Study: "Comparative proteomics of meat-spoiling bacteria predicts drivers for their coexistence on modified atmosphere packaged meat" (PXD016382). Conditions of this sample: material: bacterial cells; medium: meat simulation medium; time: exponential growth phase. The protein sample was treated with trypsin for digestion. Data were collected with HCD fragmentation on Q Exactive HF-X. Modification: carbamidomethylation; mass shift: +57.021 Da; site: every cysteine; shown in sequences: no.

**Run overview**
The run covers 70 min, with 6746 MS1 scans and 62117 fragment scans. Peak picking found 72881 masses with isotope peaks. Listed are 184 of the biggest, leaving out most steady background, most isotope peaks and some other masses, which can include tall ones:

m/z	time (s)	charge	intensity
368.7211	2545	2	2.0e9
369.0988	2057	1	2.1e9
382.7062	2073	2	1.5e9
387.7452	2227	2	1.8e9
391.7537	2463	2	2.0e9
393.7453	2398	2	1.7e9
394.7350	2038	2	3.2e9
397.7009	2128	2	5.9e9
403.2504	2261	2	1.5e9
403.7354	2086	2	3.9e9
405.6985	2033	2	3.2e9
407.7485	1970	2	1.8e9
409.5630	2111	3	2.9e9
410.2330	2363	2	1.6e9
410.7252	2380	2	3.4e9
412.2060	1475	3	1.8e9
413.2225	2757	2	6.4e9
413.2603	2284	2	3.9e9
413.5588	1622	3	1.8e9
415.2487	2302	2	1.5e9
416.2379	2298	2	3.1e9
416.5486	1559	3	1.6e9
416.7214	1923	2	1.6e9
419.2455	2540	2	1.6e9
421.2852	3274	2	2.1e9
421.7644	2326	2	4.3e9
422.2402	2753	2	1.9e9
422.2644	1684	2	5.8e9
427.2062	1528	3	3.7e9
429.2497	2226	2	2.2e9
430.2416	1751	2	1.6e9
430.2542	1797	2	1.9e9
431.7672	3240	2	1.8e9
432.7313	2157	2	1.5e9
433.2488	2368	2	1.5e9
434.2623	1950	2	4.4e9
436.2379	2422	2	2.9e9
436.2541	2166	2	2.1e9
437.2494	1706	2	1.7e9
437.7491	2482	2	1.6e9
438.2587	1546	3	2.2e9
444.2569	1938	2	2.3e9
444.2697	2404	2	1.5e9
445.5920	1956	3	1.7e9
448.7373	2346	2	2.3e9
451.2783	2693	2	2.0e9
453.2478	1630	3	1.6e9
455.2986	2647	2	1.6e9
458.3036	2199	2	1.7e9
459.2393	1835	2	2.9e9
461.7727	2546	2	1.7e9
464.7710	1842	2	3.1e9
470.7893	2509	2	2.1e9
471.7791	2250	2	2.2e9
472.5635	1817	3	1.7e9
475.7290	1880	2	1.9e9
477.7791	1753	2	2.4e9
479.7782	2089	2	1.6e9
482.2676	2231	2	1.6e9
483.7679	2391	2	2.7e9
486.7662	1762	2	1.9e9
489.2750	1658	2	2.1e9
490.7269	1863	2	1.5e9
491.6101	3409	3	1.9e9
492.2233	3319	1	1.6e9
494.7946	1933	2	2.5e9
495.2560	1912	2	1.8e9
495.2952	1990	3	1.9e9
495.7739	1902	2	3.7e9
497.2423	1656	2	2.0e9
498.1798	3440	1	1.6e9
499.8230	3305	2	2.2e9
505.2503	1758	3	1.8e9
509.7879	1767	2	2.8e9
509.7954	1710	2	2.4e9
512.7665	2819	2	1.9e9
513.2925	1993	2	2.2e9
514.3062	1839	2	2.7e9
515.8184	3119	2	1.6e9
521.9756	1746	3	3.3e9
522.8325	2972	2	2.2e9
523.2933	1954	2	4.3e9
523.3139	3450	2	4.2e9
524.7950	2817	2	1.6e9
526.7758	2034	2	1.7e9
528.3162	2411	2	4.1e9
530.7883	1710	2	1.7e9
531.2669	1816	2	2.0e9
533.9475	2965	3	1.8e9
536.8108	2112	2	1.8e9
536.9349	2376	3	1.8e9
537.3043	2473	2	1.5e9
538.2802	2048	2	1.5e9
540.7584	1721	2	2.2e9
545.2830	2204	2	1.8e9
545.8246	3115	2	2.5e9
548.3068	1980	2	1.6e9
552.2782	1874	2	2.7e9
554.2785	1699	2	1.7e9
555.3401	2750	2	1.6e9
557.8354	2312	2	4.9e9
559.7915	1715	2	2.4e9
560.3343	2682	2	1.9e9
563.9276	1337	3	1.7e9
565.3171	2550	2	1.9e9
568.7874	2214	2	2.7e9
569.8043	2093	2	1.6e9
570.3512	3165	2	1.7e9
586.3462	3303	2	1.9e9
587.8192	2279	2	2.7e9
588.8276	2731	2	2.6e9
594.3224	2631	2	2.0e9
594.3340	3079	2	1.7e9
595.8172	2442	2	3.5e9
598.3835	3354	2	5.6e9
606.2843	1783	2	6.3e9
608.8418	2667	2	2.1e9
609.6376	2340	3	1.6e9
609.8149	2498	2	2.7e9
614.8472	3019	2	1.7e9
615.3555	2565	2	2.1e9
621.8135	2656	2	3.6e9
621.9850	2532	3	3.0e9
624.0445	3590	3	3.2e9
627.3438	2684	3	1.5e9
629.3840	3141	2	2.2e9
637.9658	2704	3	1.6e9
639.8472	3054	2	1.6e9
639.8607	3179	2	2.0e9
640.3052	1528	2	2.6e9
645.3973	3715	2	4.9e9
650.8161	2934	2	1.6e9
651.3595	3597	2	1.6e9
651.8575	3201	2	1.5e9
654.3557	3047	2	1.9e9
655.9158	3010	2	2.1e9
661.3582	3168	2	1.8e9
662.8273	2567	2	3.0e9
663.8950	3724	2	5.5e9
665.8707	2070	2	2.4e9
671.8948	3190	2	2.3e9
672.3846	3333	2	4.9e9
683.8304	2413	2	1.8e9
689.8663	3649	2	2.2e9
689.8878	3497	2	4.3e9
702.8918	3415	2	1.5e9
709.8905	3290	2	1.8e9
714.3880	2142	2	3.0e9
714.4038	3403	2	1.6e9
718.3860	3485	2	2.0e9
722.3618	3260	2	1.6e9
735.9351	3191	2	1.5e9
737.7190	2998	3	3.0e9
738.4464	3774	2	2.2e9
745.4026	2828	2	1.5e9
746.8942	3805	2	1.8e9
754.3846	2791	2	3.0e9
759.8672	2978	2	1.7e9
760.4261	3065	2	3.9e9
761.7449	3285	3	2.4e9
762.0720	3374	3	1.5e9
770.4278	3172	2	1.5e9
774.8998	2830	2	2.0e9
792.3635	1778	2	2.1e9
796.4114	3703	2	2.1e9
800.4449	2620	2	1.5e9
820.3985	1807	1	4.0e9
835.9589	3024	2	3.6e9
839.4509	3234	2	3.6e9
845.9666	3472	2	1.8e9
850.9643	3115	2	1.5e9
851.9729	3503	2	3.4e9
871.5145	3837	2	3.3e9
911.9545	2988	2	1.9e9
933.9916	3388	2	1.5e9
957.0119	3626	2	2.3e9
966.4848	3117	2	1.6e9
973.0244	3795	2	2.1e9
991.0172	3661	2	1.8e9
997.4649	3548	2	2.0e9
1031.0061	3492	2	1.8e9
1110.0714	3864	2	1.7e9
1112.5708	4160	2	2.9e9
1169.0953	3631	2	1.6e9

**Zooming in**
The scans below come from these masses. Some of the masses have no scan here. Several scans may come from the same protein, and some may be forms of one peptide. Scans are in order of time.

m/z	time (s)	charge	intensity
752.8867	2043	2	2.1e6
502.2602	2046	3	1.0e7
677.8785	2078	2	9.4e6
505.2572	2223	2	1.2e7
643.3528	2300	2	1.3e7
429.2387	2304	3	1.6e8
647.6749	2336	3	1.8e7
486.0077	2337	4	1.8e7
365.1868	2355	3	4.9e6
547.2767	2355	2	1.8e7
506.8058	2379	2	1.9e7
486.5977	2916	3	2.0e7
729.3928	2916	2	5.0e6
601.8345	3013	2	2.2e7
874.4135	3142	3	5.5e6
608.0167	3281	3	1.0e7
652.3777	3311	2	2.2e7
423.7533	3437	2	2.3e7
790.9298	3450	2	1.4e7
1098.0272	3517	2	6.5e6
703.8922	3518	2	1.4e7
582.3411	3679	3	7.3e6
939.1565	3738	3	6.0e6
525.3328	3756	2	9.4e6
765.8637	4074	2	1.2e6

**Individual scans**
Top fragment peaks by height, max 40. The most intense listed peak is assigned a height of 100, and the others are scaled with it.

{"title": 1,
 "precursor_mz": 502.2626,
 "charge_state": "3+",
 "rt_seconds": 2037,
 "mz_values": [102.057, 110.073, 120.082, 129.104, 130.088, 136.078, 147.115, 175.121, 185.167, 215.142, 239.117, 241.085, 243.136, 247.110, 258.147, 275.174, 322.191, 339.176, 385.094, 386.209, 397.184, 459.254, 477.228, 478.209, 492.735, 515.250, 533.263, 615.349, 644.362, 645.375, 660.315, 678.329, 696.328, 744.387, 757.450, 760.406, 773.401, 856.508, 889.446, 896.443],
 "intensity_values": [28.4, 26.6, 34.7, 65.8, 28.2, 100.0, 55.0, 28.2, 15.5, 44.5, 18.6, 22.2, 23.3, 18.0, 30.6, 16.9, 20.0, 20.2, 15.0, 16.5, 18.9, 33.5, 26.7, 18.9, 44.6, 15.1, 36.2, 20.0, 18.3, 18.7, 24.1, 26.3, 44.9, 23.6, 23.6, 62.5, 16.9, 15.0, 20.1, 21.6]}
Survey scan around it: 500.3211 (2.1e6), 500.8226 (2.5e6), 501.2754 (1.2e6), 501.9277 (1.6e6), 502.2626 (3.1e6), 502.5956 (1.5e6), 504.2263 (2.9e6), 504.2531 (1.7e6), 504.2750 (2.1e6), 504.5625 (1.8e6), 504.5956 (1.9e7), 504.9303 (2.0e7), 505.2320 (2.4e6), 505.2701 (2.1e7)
Explained peaks: 147.115: y1 +K, 275.174: y2 +Q, 533.263: y4 +EE, 696.328: y5 +Y, 896.443: y7 +SL, 129.104: y1-H2O, 130.088: y1-NH3, 258.147: y2-NH3, 386.209: y3-H2O, 515.250: y4-H2O, 239.117: b2-H2O, 477.228: b4-H2O, 478.209: b4-NH3, 678.329: b6-NH3, 339.176: b6-H2O^2+, 102.057: imm(E), 110.073: imm(H), 136.078: imm(Y)
Call: QQTHLSLYEEQK selected as M+1 [90%]

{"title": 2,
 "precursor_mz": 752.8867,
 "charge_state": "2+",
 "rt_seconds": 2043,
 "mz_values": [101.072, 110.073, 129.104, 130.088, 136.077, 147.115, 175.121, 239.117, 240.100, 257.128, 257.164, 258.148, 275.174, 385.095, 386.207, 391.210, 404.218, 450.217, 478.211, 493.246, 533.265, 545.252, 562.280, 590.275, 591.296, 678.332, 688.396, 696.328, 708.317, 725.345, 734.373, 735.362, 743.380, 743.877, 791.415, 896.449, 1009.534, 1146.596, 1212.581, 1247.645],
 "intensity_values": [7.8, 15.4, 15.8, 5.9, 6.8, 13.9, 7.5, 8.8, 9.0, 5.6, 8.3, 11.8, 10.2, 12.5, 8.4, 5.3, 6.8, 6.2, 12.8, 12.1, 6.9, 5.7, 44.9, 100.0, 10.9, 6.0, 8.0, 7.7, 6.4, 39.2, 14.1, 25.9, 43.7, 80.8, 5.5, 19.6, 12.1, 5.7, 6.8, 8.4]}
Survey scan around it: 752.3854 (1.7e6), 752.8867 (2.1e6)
Explained peaks: 147.115: y1 +K, 275.174: y2 +Q, 404.218: y3 +E, 533.265: y4 +E, 696.328: y5 +Y, 896.449: y7 +SL, 1009.534: y8 +L, 1146.596: y9 +H, 1247.645: y10 +T, 257.128: b2 +QQ, 129.104: y1-H2O, 130.088: y1-NH3, 257.164: y2-H2O, 258.148: y2-NH3, 386.207: y3-H2O, 239.117: b2-H2O, 240.100: b2-NH3, 478.211: b4-NH3, 591.296: b5-NH3, 678.332: b6-NH3, 791.415: b7-NH3, 1212.581: b10-NH3, 101.072: a1, 743.380: prec-H2O^2+, 743.877: prec-NH3^2+, 110.073: imm(H), 136.077: imm(Y)
Call: QQTHLSLYEEQK selected as M+1 [99%]

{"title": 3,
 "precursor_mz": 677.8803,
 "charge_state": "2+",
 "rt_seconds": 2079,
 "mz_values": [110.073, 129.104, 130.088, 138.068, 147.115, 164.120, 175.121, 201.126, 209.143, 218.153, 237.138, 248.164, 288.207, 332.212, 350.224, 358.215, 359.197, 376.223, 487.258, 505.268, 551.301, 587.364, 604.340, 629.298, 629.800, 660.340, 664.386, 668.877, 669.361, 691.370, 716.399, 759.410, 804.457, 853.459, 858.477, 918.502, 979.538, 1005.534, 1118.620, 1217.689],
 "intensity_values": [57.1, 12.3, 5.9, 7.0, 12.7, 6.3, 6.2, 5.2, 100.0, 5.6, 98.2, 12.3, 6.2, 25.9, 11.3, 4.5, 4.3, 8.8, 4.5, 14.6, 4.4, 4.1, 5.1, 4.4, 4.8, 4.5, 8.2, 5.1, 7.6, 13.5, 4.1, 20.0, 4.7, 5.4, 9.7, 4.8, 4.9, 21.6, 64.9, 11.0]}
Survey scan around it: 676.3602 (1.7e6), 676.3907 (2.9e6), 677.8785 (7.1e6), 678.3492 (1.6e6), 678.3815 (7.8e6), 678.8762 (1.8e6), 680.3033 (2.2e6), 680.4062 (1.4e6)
Explained peaks: 147.115: y1 +K, 248.164: y2 +T, 376.223: y3 +Q, 505.268: y4 +E, 604.340: y5 +V, 691.370: y6 +S, 804.457: y7 +I, 918.502: y8 +N, 1005.534: y9 +S, 1118.620: y10 +L, 1217.689: y11 +V, 237.138: b2 +HV, 350.224: b3 +L, 551.301: b5 +SN, 664.386: b6 +I, 979.538: b9 +SVE, 129.104: y1-H2O, 130.088: y1-NH3, 358.215: y3-H2O, 359.197: y3-NH3, 487.258: y4-H2O, 332.212: b3-H2O, 209.143: a2, 668.877: prec-H2O^2+, 669.361: prec-NH3^2+, 201.126: LS internal, 110.073: imm(H)
Call: HVLSNISVEQTK [99%]

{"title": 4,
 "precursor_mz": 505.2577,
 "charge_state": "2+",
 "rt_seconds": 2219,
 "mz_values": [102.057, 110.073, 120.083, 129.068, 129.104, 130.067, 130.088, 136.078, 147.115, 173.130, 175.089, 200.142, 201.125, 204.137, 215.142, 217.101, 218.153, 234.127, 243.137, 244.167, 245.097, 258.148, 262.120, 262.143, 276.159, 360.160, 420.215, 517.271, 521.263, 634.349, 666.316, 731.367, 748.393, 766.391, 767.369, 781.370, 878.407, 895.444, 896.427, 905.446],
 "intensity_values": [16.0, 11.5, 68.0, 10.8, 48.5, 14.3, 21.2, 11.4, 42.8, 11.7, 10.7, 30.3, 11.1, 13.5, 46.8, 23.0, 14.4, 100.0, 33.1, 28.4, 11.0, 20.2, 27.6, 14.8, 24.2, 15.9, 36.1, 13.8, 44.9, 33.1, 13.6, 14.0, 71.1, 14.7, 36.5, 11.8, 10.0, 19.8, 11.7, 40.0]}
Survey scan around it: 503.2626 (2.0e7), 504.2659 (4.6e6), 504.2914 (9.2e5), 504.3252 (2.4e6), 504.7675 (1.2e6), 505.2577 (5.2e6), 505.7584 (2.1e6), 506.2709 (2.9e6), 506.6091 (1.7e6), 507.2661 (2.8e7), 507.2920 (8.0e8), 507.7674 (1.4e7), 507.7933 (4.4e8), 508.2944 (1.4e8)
Explained peaks: 147.115: y1 +K, 276.159: y2 +E, 420.215: y4 +GS, 521.263: y5 +T, 634.349: y6 +L, 748.393: y7 +N, 262.120: b2 +NF, 129.104: y1-H2O, 130.088: y1-NH3, 258.148: y2-H2O, 731.367: y7-NH3, 245.097: b2-NH3, 234.127: a2, 215.142: LT internal, 102.057: imm(E), 120.083: imm(F)
Call: NFNLTGSEK [99%]

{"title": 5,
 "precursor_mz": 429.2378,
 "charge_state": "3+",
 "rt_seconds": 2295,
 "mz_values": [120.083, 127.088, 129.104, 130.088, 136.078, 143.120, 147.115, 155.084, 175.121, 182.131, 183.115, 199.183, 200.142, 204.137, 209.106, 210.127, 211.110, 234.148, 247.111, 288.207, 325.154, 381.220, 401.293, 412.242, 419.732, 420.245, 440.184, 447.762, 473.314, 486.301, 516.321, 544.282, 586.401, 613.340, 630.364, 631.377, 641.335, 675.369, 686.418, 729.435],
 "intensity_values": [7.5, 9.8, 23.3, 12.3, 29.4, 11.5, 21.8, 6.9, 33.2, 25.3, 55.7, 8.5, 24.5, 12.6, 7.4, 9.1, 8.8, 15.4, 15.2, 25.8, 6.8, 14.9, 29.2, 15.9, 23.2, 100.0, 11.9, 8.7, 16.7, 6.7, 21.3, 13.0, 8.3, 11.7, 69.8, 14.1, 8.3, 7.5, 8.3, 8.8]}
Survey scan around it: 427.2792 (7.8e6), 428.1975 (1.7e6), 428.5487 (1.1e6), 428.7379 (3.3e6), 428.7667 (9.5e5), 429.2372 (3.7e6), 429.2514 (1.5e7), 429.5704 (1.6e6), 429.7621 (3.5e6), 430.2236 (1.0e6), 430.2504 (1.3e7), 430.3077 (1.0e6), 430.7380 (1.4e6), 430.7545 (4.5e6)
Explained peaks: 147.115: y1 +K, 486.301: y4 +PIE, 686.418: y6 +LS, 412.242: y7^2+ +H, 447.762: y8^2+ +A, 129.104: y1-H2O, 130.088: y1-NH3, 136.078: imm(Y)
Call: EYVAHLSPIEK [90%]
Likely also present: QVNDLLR, 2+, precursor 429.25. Ions: 175.121: y1, 288.207: y2, 401.293: y3, 516.321: y4, 630.364: y5, 729.435: y6

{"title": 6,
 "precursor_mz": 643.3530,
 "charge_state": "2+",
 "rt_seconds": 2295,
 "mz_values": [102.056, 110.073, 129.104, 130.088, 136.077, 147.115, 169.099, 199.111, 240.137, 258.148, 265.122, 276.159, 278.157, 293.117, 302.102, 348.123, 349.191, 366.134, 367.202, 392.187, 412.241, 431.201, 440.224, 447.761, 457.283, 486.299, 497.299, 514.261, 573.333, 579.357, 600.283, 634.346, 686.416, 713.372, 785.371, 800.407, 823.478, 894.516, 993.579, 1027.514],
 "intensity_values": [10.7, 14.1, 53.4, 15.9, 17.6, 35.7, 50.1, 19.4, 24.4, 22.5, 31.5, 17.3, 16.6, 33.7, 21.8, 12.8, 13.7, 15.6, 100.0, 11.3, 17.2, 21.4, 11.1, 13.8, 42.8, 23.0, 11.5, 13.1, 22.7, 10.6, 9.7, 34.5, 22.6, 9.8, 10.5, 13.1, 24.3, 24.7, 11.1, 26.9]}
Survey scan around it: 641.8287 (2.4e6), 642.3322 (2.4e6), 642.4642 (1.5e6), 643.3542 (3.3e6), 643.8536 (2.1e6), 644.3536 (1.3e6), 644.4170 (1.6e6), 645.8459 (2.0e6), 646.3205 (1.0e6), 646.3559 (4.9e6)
Same neutral mass as scan 5, in a different charge state and at about the same time. Shared peaks include that scan's y1, y4, y6, y7^2+ and y8^2+.
Explained peaks: 147.115: y1 +K, 276.159: y2 +E, 486.299: y4 +PI, 573.333: y5 +S, 686.416: y6 +L, 823.478: y7 +H, 412.241: y7^2+, 894.516: y8 +A, 447.761: y8^2+, 993.579: y9 +V, 497.299: y9^2+, 293.117: b2 +EY, 392.187: b3 +V, 600.283: b5 +AH, 713.372: b6 +L, 800.407: b7 +S, 129.104: y1-H2O, 130.088: y1-NH3, 258.148: y2-H2O, 440.224: b8-H2O^2+, 102.056: a1, 265.122: a2, 634.346: prec-H2O^2+, 110.073: imm(H), 136.077: imm(Y)
Call: EYVAHLSPIEK [99%]

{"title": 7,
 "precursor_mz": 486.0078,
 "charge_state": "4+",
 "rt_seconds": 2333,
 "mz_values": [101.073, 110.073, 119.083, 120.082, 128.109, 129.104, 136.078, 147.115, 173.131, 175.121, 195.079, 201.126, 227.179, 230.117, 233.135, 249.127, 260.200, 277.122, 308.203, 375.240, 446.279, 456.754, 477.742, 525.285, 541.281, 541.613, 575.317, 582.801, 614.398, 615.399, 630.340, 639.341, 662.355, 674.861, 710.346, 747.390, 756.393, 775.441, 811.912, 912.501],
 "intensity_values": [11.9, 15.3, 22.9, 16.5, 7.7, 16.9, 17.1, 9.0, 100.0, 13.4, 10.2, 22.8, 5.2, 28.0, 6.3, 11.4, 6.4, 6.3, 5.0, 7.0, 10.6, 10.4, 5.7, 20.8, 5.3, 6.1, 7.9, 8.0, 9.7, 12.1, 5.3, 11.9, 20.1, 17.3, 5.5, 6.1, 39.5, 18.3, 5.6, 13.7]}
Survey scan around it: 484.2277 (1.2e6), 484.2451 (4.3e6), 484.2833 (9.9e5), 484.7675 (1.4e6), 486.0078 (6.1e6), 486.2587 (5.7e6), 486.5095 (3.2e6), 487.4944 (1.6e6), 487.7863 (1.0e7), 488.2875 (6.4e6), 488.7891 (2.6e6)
Explained peaks: 175.121: y1 +R, 375.240: y3 +TV, 446.279: y4 +A, 575.317: y5 +E, 662.355: y6 +S, 775.441: y7 +L, 912.501: y8 +H, 456.754: y8^2+, 525.285: y9^2+ +H, 582.801: y10^2+ +D, 639.341: y11^2+ +L, 674.861: y12^2+ +A, 756.393: y13^2+ +Y, 201.126: b2 +TV, 630.340: y11-H2O^2+, 747.390: y13-H2O^2+, 811.912: y14-NH3^2+, 173.131: a2, 230.117: TQ internal, 101.073: imm(Q), 110.073: imm(H), 136.078: imm(Y)
Call: TVTQYALDHHLSEATVR [99%]

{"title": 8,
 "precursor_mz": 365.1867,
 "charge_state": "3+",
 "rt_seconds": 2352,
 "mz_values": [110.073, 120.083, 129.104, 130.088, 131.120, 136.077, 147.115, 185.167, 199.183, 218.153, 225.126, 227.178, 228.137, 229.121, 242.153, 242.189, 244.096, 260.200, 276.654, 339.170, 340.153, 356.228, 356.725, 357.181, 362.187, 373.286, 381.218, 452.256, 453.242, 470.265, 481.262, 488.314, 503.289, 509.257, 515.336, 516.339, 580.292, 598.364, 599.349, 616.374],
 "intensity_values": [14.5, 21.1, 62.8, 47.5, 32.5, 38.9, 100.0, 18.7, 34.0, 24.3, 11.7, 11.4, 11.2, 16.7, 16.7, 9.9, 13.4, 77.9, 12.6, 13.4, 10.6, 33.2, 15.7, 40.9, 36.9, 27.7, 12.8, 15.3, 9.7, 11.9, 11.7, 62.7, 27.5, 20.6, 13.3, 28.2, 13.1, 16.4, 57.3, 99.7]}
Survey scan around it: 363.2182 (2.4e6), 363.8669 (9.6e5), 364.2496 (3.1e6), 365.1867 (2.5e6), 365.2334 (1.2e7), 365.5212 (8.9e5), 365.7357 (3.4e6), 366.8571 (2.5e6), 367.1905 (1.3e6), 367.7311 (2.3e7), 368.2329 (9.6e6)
Explained peaks: 147.115: y1 +K, 218.153: y2 +A, 381.218: y3 +Y, 130.088: y1-NH3, 225.126: b2-H2O, 362.187: b3-H2O, 509.257: b4-H2O, 580.292: b5-H2O, 110.073: imm(H), 120.083: imm(F), 136.077: imm(Y)
Call: ELHFADYAK [90%]

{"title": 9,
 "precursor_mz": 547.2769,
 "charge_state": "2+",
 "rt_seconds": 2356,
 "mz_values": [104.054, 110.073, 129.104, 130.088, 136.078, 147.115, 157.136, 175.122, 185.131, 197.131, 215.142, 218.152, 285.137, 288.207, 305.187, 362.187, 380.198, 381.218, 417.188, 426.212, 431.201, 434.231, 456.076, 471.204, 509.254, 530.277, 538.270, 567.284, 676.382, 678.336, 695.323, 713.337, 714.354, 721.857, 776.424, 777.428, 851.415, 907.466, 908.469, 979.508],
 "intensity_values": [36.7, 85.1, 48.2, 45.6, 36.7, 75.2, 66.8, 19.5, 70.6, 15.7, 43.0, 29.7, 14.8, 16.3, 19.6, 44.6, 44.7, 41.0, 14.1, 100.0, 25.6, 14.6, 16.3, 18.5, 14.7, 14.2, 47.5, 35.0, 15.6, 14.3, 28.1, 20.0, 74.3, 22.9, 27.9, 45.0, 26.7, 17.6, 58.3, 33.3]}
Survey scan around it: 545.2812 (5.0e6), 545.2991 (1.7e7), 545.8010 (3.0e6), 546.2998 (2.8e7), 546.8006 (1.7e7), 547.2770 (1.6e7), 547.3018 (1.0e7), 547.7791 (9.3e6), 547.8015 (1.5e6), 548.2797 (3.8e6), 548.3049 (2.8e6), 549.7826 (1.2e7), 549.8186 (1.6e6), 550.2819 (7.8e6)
Same neutral mass as scan 8, in a different charge state and at about the same time. The peaks in common include scan 8's y1, y2 and y3.
Explained peaks: 147.115: y1 +K, 218.152: y2 +A, 381.218: y3 +Y, 567.284: y5 +AD, 714.354: y6 +F, 851.415: y7 +H, 426.212: y7^2+, 380.198: b3 +ELH, 713.337: b6 +FAD, 129.104: y1-H2O, 130.088: y1-NH3, 362.187: b3-H2O, 509.254: b4-H2O, 695.323: b6-H2O, 215.142: a2, 538.270: prec-H2O^2+, 285.137: HF internal, 471.204: HFAD internal, 110.073: imm(H), 136.078: imm(Y)
Call: ELHFADYAK [99%]
Likely also present: LAMTQIEGTK, 2+, precursor 546.30. Ions: 185.131: b2, 305.187: y3, 434.231: y4, 776.424: y7, 907.466: y8

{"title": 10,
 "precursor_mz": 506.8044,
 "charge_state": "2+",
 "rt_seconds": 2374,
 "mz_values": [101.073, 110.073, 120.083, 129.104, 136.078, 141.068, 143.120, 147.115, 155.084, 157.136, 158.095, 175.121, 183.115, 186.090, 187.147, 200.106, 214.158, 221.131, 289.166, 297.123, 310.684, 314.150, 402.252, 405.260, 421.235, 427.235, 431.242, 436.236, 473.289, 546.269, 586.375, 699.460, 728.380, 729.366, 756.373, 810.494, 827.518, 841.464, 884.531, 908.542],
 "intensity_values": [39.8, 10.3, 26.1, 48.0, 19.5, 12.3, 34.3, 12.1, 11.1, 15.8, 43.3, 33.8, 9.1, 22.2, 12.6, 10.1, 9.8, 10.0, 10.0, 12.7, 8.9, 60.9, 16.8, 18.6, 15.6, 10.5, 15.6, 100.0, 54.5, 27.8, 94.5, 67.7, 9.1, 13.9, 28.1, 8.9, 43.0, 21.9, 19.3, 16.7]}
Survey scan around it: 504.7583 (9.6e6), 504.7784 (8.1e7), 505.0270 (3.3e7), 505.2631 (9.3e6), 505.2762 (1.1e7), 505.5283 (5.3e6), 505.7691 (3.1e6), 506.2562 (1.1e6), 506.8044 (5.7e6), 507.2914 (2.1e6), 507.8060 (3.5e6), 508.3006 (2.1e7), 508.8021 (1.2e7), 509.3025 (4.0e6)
Explained peaks: 175.121: y1 +R, 289.166: y2 +N, 402.252: y3 +I, 473.289: y4 +A, 586.375: y5 +I, 699.460: y6 +I, 827.518: y7 +Q, 186.090: b2 +NA, 314.150: b3 +Q, 427.235: b4 +I, 810.494: y7-NH3, 297.123: b3-NH3, 158.095: a2, 200.106: AQ internal, 101.073: imm(Q)
Call: NAQIIAINR [99%]

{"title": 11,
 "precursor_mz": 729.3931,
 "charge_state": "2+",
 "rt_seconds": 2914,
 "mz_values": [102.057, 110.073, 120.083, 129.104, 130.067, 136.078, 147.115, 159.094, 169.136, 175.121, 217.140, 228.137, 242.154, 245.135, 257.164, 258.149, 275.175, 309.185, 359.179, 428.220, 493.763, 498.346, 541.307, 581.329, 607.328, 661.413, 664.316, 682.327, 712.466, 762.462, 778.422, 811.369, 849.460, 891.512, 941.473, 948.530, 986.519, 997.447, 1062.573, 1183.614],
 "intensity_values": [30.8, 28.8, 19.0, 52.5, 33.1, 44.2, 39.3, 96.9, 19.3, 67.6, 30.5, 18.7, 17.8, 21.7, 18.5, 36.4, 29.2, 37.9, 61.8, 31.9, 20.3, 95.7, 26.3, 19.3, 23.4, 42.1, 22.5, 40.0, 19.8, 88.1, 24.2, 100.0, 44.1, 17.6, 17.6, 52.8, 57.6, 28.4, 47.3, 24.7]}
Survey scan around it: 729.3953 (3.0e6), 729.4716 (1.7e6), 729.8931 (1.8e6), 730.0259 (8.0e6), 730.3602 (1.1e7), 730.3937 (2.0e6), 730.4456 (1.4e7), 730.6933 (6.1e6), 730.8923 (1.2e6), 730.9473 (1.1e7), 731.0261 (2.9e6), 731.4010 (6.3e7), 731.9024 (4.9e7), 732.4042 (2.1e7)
Explained peaks: 147.115: y1 +K, 275.175: y2 +Q, 778.422: y6, 849.460: y7 +A, 986.519: y8 +H, 493.763: y8^2+, 607.328: y10^2+ +NL, 245.135: b2 +LM, 359.179: b3 +N, 941.473: b8, 1183.614: b10 +LE, 129.104: y1-H2O, 257.164: y2-H2O, 258.149: y2-NH3, 217.140: a2, 102.057: imm(E), 110.073: imm(H), 120.083: imm(F)
Call: LMNLHAFNLEQK [99%]
Likely also present: HSQETVEWENGETYPLIR, 3+, precursor 730.03. Ions: 175.121: y1, 498.346: y4, 661.413: y5, 682.327: b6, 762.462: y6, 811.369: b7, 891.512: y7, 948.530: y8, 997.447: b8, 1062.573: y9

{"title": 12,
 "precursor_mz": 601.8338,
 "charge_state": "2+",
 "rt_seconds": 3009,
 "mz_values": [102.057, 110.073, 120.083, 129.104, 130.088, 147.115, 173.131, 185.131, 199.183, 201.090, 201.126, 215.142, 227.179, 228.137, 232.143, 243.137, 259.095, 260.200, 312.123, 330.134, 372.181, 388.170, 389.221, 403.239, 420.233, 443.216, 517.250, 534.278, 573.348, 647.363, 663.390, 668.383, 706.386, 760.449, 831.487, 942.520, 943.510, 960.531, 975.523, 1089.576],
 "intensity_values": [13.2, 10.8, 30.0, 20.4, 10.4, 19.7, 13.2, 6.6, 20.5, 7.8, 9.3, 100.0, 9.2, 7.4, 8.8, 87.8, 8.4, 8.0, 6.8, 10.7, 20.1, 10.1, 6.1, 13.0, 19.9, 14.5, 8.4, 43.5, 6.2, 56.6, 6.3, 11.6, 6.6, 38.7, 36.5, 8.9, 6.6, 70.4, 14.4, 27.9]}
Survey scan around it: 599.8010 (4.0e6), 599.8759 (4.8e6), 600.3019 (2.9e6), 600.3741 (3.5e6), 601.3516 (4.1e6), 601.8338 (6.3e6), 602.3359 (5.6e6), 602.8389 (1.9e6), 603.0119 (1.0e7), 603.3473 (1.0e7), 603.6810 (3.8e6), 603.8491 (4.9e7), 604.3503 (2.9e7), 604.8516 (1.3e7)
Explained peaks: 147.115: y1 +K, 260.200: y2 +L, 420.233: y3 +C, 534.278: y4 +N, 647.363: y5 +L, 760.449: y6 +L, 831.487: y7 +A, 960.531: y8 +E, 1089.576: y9 +E, 243.137: b2 +IE, 372.181: b3 +E, 443.216: b4 +A, 129.104: y1-H2O, 130.088: y1-NH3, 517.250: y4-NH3, 942.520: y8-H2O, 943.510: y8-NH3, 215.142: a2, 185.131: AL internal, 199.183: LL-CO internal, 201.090: EA internal, 227.179: LL internal, 228.137: LN internal, 259.095: EE internal, 312.123: EEA-H2O internal, 330.134: EEA internal, 388.170: LNC internal, 102.057: imm(E)
Call: IEEALLNCLK [99%]

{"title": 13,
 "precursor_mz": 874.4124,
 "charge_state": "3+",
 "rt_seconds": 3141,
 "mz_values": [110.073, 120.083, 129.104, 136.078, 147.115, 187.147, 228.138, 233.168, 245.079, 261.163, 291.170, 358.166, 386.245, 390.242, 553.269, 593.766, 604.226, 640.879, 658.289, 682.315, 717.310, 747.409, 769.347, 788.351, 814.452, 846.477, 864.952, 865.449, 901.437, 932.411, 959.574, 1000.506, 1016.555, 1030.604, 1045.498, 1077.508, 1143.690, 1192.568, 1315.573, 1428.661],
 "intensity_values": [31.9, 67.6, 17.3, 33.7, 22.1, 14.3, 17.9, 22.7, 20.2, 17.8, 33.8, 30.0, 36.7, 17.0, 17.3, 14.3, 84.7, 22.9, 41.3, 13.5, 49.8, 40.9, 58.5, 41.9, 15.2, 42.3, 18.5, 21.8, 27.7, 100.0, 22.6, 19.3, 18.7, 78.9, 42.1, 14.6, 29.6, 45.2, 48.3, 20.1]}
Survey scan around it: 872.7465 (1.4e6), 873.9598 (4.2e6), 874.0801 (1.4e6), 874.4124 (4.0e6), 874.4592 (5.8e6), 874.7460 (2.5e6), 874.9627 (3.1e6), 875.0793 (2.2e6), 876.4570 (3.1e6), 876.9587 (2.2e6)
Explained peaks: 147.115: y1 +K, 553.269: y4 +NYE, 682.315: y5 +E, 769.347: y6 +S, 932.411: y7 +Y, 1045.498: y8 +L, 1192.568: y9 +F, 228.138: b2 +IN, 593.766: b10^2+, 1315.573: b11 +E, 658.289: b11^2+, 1428.661: b12 +I, 129.104: y1-H2O, 233.168: IF-CO internal, 245.079: DE internal, 261.163: IF internal, 358.166: DEI internal, 110.073: imm(H), 120.083: imm(F), 136.078: imm(Y)
Call: INSNNHVEYDEIFLYSENYEK selected as M+1 [99%]

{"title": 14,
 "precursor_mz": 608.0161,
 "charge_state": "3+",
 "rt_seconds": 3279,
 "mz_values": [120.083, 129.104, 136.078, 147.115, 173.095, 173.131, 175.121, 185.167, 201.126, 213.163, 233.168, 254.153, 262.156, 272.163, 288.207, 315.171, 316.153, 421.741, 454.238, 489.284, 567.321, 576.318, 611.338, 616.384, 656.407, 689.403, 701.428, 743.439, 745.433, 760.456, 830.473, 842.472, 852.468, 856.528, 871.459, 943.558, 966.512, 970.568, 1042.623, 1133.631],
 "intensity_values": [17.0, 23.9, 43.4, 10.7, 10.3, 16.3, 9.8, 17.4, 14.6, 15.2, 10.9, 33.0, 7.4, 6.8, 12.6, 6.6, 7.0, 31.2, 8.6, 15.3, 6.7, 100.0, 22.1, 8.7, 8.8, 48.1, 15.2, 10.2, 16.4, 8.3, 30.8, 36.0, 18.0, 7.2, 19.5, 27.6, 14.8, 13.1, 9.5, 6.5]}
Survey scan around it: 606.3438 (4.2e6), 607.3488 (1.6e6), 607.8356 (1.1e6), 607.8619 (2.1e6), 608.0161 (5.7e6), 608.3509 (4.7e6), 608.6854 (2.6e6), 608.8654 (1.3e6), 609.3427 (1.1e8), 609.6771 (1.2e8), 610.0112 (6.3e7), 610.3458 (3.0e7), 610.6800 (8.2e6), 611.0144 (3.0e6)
Explained peaks: 175.121: y1 +R, 262.156: y2 +S, 489.284: y4 +NL, 576.318: y5 +S, 689.403: y6 +L, 852.468: y7 +Y, 966.512: y8 +N, 656.407: b6, 743.439: b7 +S, 856.528: b8 +L, 970.568: b9 +N, 1133.631: b10 +Y, 567.321: b10^2+, 173.131: SL-CO internal, 185.167: LV-CO internal, 201.126: SL internal, 213.163: LV internal, 315.171: SLN internal, 316.153: SDL internal, 136.078: imm(Y)
Call: LKSDLVSLNYLSNLSR [98%]

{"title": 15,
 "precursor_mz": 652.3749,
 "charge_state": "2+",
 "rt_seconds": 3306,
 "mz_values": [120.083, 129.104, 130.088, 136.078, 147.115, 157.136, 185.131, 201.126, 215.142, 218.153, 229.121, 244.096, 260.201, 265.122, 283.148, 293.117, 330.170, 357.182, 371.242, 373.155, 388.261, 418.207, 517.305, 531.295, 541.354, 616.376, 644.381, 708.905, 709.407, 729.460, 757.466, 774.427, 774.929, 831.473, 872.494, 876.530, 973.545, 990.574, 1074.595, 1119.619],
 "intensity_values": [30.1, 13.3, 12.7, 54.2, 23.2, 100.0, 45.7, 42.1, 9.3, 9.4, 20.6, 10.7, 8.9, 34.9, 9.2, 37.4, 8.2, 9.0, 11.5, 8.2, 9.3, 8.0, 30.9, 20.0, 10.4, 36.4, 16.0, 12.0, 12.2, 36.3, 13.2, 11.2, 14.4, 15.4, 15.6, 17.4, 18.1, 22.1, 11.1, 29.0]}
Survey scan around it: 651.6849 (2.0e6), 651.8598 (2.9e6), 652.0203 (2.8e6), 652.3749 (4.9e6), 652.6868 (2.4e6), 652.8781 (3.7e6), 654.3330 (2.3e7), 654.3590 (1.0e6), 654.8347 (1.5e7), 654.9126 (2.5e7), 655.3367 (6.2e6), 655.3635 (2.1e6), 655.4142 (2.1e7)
Explained peaks: 147.115: y1 +K, 260.201: y2 +I, 388.261: y3 +Q, 517.305: y4 +E, 616.376: y5 +V, 729.460: y6 +L, 876.530: y7 +F, 990.574: y8 +N, 1119.619: y9 +E, 185.131: b2 +AI, 129.104: y1-H2O, 130.088: y1-NH3, 973.545: y8-NH3, 157.136: a2, 244.096: EN internal, 357.182: IEN internal, 120.083: imm(F)
Call: AIENFLVEQIK [99%]
Likely also present: DLTTDLIINER, 2+, precursor 651.86. Ions: 229.121: b2, 330.170: b3, 418.207: y3, 531.295: y4, 644.381: y5, 757.466: y6, 872.494: y7, 1074.595: y9

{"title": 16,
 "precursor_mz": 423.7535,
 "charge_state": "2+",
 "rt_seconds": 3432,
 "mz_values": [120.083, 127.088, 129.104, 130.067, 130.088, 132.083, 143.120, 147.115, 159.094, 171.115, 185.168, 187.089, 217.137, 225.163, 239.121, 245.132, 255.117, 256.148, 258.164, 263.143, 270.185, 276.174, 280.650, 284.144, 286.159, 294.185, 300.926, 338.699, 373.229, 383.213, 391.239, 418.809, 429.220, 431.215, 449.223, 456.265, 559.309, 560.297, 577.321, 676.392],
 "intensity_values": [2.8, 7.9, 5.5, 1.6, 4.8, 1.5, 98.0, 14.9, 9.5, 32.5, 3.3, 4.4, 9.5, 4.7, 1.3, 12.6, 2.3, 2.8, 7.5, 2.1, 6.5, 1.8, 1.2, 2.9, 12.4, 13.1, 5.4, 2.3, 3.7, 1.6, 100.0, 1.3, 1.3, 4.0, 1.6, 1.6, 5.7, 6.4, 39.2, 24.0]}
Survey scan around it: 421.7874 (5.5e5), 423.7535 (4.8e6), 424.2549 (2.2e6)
Explained peaks: 147.115: y1 +K, 294.185: y2 +F, 391.239: y3 +P, 577.321: y4 +W, 676.392: y5 +V, 338.699: y5^2+, 171.115: b2 +GL, 270.185: b3 +V, 456.265: b4 +W, 129.104: y1-H2O, 130.088: y1-NH3, 276.174: y2-H2O, 373.229: y3-H2O, 559.309: y4-H2O, 560.297: y4-NH3, 280.650: y4-NH3^2+, 143.120: a2, 217.137: PF-CO internal, 245.132: PF internal, 256.148: WP-CO internal, 258.164: VW-CO internal, 284.144: WP internal, 286.159: VW internal, 383.213: VWP internal, 431.215: WPF internal, 120.083: imm(F), 159.094: imm(W)
Call: GLVWPFK [99%]

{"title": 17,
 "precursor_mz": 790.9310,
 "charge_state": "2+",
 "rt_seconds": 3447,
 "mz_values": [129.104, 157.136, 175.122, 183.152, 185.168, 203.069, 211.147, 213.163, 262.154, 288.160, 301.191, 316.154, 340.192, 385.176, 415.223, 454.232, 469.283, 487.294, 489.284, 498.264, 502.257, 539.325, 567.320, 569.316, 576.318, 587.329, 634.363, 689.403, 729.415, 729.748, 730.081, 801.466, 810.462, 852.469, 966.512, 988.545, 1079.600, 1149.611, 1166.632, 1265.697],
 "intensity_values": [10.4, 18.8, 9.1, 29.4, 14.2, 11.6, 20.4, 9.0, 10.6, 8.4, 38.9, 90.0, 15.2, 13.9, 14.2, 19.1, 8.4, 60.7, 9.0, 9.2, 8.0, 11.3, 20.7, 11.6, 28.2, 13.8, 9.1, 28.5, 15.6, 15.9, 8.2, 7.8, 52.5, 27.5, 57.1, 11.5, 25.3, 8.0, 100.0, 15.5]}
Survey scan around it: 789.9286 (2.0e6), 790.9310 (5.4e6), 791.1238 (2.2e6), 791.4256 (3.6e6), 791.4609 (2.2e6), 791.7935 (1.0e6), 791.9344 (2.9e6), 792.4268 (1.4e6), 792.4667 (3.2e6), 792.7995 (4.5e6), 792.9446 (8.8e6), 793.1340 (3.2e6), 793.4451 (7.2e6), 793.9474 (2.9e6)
Against scan 14, this peptide measures about 241.18 Da lighter. The peaks in common include that scan's y1, y2, y4, y5, y6, y7 and y8. Shifted by that mass: scan 14's b6 to 415.223 (b4 here), b7 to 502.257 (b5 here).
Explained peaks: 175.122: y1 +R, 262.154: y2 +S, 489.284: y4 +NL, 576.318: y5 +S, 689.403: y6 +L, 852.469: y7 +Y, 966.512: y8 +N, 1079.600: y9 +L, 1166.632: y10 +S, 1265.697: y11 +V, 203.069: b2 +SD, 316.154: b3 +L, 415.223: b4 +V, 502.257: b5 +S, 1149.611: y10-NH3, 288.160: a3, 185.168: LV-CO internal, 213.163: LV internal
Call: SDLVSLNYLSNLSR [99%]

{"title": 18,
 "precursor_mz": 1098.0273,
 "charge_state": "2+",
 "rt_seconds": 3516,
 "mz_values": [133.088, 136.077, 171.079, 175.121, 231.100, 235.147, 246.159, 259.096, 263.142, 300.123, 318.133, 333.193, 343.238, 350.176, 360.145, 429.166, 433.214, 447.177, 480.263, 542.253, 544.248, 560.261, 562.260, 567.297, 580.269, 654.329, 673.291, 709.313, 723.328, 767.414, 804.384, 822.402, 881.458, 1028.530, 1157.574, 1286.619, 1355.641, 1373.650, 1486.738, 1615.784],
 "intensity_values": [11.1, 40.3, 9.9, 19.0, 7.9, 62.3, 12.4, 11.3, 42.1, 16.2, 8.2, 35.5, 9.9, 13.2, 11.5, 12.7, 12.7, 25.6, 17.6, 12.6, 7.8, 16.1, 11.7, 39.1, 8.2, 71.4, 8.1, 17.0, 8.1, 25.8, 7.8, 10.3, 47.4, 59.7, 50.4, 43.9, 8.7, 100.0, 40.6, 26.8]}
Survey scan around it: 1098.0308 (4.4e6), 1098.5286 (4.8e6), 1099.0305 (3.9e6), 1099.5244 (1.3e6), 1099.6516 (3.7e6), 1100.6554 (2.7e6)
Explained peaks: 175.121: y1 +R, 246.159: y2 +A, 333.193: y3 +S, 480.263: y4 +F, 567.297: y5 +S, 654.329: y6 +S, 767.414: y7 +L, 881.458: y8 +N, 1028.530: y9 +F, 1157.574: y10 +E, 1286.619: y11 +E, 1373.650: y12 +S, 1486.738: y13 +L, 1615.784: y14 +E, 263.142: b2 +YV, 350.176: b3 +S, 580.269: b5 +TE, 709.313: b6 +E, 822.402: b7 +L, 1355.641: y12-H2O, 433.214: b4-H2O, 562.260: b5-H2O, 804.384: b7-H2O, 235.147: a2, 231.100: TE internal, 259.096: EE internal, 300.123: STE-H2O internal, 318.133: STE internal, 360.145: TEE internal, 447.177: STEE internal, 136.077: imm(Y)
Call: YVSTEELSEEFNLSSFSAR [99%]

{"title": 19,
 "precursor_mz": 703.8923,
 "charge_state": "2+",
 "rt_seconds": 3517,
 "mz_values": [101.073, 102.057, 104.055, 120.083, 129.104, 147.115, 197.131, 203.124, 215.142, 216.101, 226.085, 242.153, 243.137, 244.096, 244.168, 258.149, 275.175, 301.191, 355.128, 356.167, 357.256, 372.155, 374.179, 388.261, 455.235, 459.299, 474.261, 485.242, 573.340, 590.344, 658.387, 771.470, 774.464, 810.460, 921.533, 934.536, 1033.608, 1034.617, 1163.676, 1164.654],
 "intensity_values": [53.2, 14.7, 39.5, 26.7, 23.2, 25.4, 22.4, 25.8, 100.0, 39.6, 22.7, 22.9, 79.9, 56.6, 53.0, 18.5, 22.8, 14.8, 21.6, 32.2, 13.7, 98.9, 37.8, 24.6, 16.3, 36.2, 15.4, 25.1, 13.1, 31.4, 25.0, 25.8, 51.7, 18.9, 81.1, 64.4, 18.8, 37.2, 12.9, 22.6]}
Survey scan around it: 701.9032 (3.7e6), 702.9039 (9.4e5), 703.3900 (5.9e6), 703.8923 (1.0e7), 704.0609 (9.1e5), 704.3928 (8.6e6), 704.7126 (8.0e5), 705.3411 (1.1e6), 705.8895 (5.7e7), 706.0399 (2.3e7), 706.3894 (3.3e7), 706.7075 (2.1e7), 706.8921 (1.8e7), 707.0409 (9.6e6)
Explained peaks: 147.115: y1 +K, 244.168: y2 +P, 357.256: y3 +L, 658.387: y6 +ETA, 771.470: y7 +L, 934.536: y8 +Y, 1033.608: y9 +V, 1164.654: y10 +M, 243.137: b2 +EI, 374.179: b3 +M, 129.104: y1-H2O, 356.167: b3-H2O, 455.235: b4-H2O, 102.057: a1, 215.142: a2, 104.055: imm(M)
Call: EIMVYLETALPK [99%]
Likely also present: NEQLFALMALQK, 2+, precursor 703.39. Ions: 244.096: b2, 275.175: y2, 372.155: b3, 388.261: y3, 459.299: y4, 485.242: b4, 590.344: y5, 774.464: y7, 921.533: y8, 1034.617: y9

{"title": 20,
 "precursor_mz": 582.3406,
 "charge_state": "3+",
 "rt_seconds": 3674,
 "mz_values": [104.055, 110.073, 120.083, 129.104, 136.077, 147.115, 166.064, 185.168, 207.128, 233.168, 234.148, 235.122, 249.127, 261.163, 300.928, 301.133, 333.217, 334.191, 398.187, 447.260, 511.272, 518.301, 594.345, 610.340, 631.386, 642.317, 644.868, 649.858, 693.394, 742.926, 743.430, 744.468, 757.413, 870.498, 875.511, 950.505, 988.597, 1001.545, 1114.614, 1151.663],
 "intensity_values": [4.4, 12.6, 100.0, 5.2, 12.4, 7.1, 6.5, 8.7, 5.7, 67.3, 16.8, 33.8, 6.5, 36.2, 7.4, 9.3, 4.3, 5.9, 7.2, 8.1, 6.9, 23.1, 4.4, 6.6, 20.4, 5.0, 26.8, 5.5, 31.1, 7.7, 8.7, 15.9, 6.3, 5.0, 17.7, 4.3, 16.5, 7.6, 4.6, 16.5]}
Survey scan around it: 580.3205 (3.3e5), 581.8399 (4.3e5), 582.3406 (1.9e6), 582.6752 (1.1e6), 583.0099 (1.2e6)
Explained peaks: 147.115: y1 +K, 234.148: y2 +S, 333.217: y3 +V, 447.260: y4 +N, 518.301: y5 +A, 631.386: y6 +L, 744.468: y7 +L, 875.511: y8 +M, 988.597: y9 +I, 1151.663: y10 +Y, 644.868: y11^2+ +H, 693.394: y12^2+ +P, 742.926: y13^2+ +V, 261.163: b2 +FL, 594.345: b5 +VPH, 757.413: b6 +Y, 870.498: b7 +I, 1001.545: b8 +M, 1114.614: b9 +L, 129.104: y1-H2O, 233.168: a2, 207.128: PH-CO internal, 235.122: PH internal, 301.133: HY internal, 334.191: VPH internal, 398.187: PHY internal, 511.272: PHYI internal, 642.317: PHYIM internal, 104.055: imm(M), 110.073: imm(H), 120.083: imm(F), 136.077: imm(Y), 743.430: y13^2+ iso1
Call: FLVPHYIMLLANVSK [99%]

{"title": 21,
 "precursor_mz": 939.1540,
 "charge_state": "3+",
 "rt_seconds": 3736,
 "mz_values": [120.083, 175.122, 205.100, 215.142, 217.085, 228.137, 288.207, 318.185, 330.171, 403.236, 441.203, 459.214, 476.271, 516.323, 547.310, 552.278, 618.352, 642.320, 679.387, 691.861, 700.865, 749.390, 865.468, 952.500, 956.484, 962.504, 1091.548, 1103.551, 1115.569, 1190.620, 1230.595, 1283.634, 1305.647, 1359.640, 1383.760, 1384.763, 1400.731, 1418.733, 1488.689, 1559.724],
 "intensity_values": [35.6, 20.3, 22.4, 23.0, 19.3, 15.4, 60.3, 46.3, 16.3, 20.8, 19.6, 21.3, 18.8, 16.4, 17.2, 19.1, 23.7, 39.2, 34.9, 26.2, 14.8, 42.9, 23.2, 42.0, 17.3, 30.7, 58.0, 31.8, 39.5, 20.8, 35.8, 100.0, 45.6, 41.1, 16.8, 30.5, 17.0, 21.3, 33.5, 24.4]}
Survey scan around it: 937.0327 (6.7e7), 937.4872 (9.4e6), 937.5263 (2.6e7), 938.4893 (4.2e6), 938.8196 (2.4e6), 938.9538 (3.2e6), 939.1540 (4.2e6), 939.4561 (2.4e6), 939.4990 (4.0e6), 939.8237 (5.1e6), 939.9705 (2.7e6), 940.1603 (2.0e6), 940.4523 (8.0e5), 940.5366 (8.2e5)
Explained peaks: 1283.634: y10, 642.320: y10^2+, 749.390: y12^2+ +TI, 956.484: b8, 1103.551: b9 +F, 552.278: b9^2+, 1418.733: b12 +LTT, 1400.731: b12-H2O, 700.865: b12-H2O^2+, 330.171: a3, 120.083: imm(F)
Call: IDEERVDVFLTTIPLDEYNEIYK selected as M+1 [60%]

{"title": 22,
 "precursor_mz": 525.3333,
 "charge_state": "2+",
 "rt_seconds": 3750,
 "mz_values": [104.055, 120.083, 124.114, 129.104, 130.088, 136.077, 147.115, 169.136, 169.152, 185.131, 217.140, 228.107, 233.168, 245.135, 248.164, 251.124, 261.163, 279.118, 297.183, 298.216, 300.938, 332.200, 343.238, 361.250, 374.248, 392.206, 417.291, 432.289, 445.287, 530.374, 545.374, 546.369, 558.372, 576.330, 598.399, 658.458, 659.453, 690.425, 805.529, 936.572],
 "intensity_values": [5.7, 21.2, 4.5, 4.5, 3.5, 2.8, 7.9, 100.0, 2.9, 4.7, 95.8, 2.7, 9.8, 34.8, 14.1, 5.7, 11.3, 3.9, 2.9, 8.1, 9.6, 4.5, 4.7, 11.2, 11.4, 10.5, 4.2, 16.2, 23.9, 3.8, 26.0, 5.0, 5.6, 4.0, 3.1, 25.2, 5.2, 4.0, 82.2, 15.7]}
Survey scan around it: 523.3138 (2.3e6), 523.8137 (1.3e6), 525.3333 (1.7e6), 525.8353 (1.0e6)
Explained peaks: 147.115: y1 +K, 248.164: y2 +T, 361.250: y3 +I, 432.289: y4 +A, 545.374: y5 +L, 658.458: y6 +L, 805.529: y7 +F, 936.572: y8 +M, 245.135: b2 +LM, 392.206: b3 +F, 129.104: y1-H2O, 130.088: y1-NH3, 343.238: y3-H2O, 217.140: a2, 185.131: LA internal, 233.168: FL-CO internal, 251.124: MF-CO internal, 261.163: FL internal, 279.118: MF internal, 298.216: LLA internal, 374.248: FLL internal, 445.287: FLLA internal, 104.055: imm(M), 120.083: imm(F)
Call: LMFLLAITK [99%]

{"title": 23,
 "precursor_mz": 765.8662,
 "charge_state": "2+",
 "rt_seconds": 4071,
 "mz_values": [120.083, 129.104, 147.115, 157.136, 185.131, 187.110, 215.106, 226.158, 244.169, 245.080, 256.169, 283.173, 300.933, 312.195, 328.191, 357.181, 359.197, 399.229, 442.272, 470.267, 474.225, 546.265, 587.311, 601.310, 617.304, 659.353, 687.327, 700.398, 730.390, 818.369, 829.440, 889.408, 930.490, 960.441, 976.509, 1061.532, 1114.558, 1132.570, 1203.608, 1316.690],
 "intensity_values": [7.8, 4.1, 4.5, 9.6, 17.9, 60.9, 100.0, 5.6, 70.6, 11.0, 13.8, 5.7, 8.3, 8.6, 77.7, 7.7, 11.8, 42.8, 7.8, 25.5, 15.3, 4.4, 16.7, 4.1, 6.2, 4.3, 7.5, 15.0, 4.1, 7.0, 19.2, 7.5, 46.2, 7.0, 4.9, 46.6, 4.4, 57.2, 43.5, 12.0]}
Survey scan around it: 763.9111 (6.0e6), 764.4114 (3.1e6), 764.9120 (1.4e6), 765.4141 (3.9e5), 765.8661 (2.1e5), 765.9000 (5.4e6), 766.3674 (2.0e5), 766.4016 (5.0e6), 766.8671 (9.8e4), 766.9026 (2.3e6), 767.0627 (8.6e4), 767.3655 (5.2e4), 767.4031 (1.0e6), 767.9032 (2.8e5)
Explained peaks: 147.115: y1 +K, 829.440: y6, 976.509: y7 +F, 245.080: b2 +DE, 129.104: y1-H2O, 120.083: imm(F)
Call: DEFYFMYQLFK [90%]

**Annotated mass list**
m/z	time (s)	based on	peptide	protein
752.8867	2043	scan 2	QQTHLSLYEEQK selected as M+1	Mga helix-turn-helix domain-containing protein (A0A2R8A2X8)
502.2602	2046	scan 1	QQTHLSLYEEQK selected as M+1	Mga helix-turn-helix domain-containing protein (A0A2R8A2X8)
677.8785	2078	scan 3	HVLSNISVEQTK	Mga helix-turn-helix domain-containing protein (A0A2R8A2X8)
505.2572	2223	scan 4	NFNLTGSEK	Mga helix-turn-helix domain-containing protein (A0A2R8A2X8)
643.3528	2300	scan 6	EYVAHLSPIEK	Mga helix-turn-helix domain-containing protein (A0A2R8A2X8)
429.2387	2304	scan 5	EYVAHLSPIEK	Mga helix-turn-helix domain-containing protein (A0A2R8A2X8)
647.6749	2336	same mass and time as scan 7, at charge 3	TVTQYALDHHLSEATVR	Mga helix-turn-helix domain-containing protein (A0A2R8A2X8)
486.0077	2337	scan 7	TVTQYALDHHLSEATVR	Mga helix-turn-helix domain-containing protein (A0A2R8A2X8)
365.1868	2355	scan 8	ELHFADYAK	Mga helix-turn-helix domain-containing protein (A0A2R8A2X8)
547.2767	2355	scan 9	ELHFADYAK	Mga helix-turn-helix domain-containing protein (A0A2R8A2X8)
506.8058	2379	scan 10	NAQIIAINR	Mga helix-turn-helix domain-containing protein (A0A2R8A2X8)
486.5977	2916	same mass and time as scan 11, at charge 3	LMNLHAFNLEQK	Mga helix-turn-helix domain-containing protein (A0A2R8A2X8)
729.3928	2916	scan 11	LMNLHAFNLEQK	Mga helix-turn-helix domain-containing protein (A0A2R8A2X8)
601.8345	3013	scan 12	IEEALLNCLK	Mga helix-turn-helix domain-containing protein (A0A2R8A2X8)
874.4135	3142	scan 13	INSNNHVEYDEIFLYSENYEK selected as M+1	Mga helix-turn-helix domain-containing protein (A0A2R8A2X8)
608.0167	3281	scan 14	LKSDLVSLNYLSNLSR	Mga helix-turn-helix domain-containing protein (A0A2R8A2X8)
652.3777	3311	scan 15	AIENFLVEQIK	Mga helix-turn-helix domain-containing protein (A0A2R8A2X8)
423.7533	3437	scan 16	GLVWPFK	Mga helix-turn-helix domain-containing protein (A0A2R8A2X8)
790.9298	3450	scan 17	SDLVSLNYLSNLSR	Mga helix-turn-helix domain-containing protein (A0A2R8A2X8)
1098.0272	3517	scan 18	YVSTEELSEEFNLSSFSAR	Mga helix-turn-helix domain-containing protein (A0A2R8A2X8)
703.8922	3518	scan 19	EIMVYLETALPK	Mga helix-turn-helix domain-containing protein (A0A2R8A2X8)
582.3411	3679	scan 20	FLVPHYIMLLANVSK	Mga helix-turn-helix domain-containing protein (A0A2R8A2X8)
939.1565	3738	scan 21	IDEERVDVFLTTIPLDEYNEIYK selected as M+1 (uncertain)	Mga helix-turn-helix domain-containing protein (A0A2R8A2X8), if the peptide is right
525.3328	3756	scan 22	LMFLLAITK	Mga helix-turn-helix domain-containing protein (A0A2R8A2X8)
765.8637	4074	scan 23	DEFYFMYQLFK	Mga helix-turn-helix domain-containing protein (A0A2R8A2X8)

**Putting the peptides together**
- Scans 1, 2, 3, 4, 5, 6, 7, 8, 9, 10, 11, 12, 13, 14, 15, 16, 17, 18, 19, 20, 22 and 23: 19 peptides of Mga helix-turn-helix domain-containing protein (CKN69_06380, A0A2R8A2X8). These scans cover residues 30-48, 113-129, 150-158, 174-180, 198-208, 211-219, 222-269, 304-315, 346-357, 367-393, 400-422 and 463-490 of its 493 residues. Scan 21 may belong here too.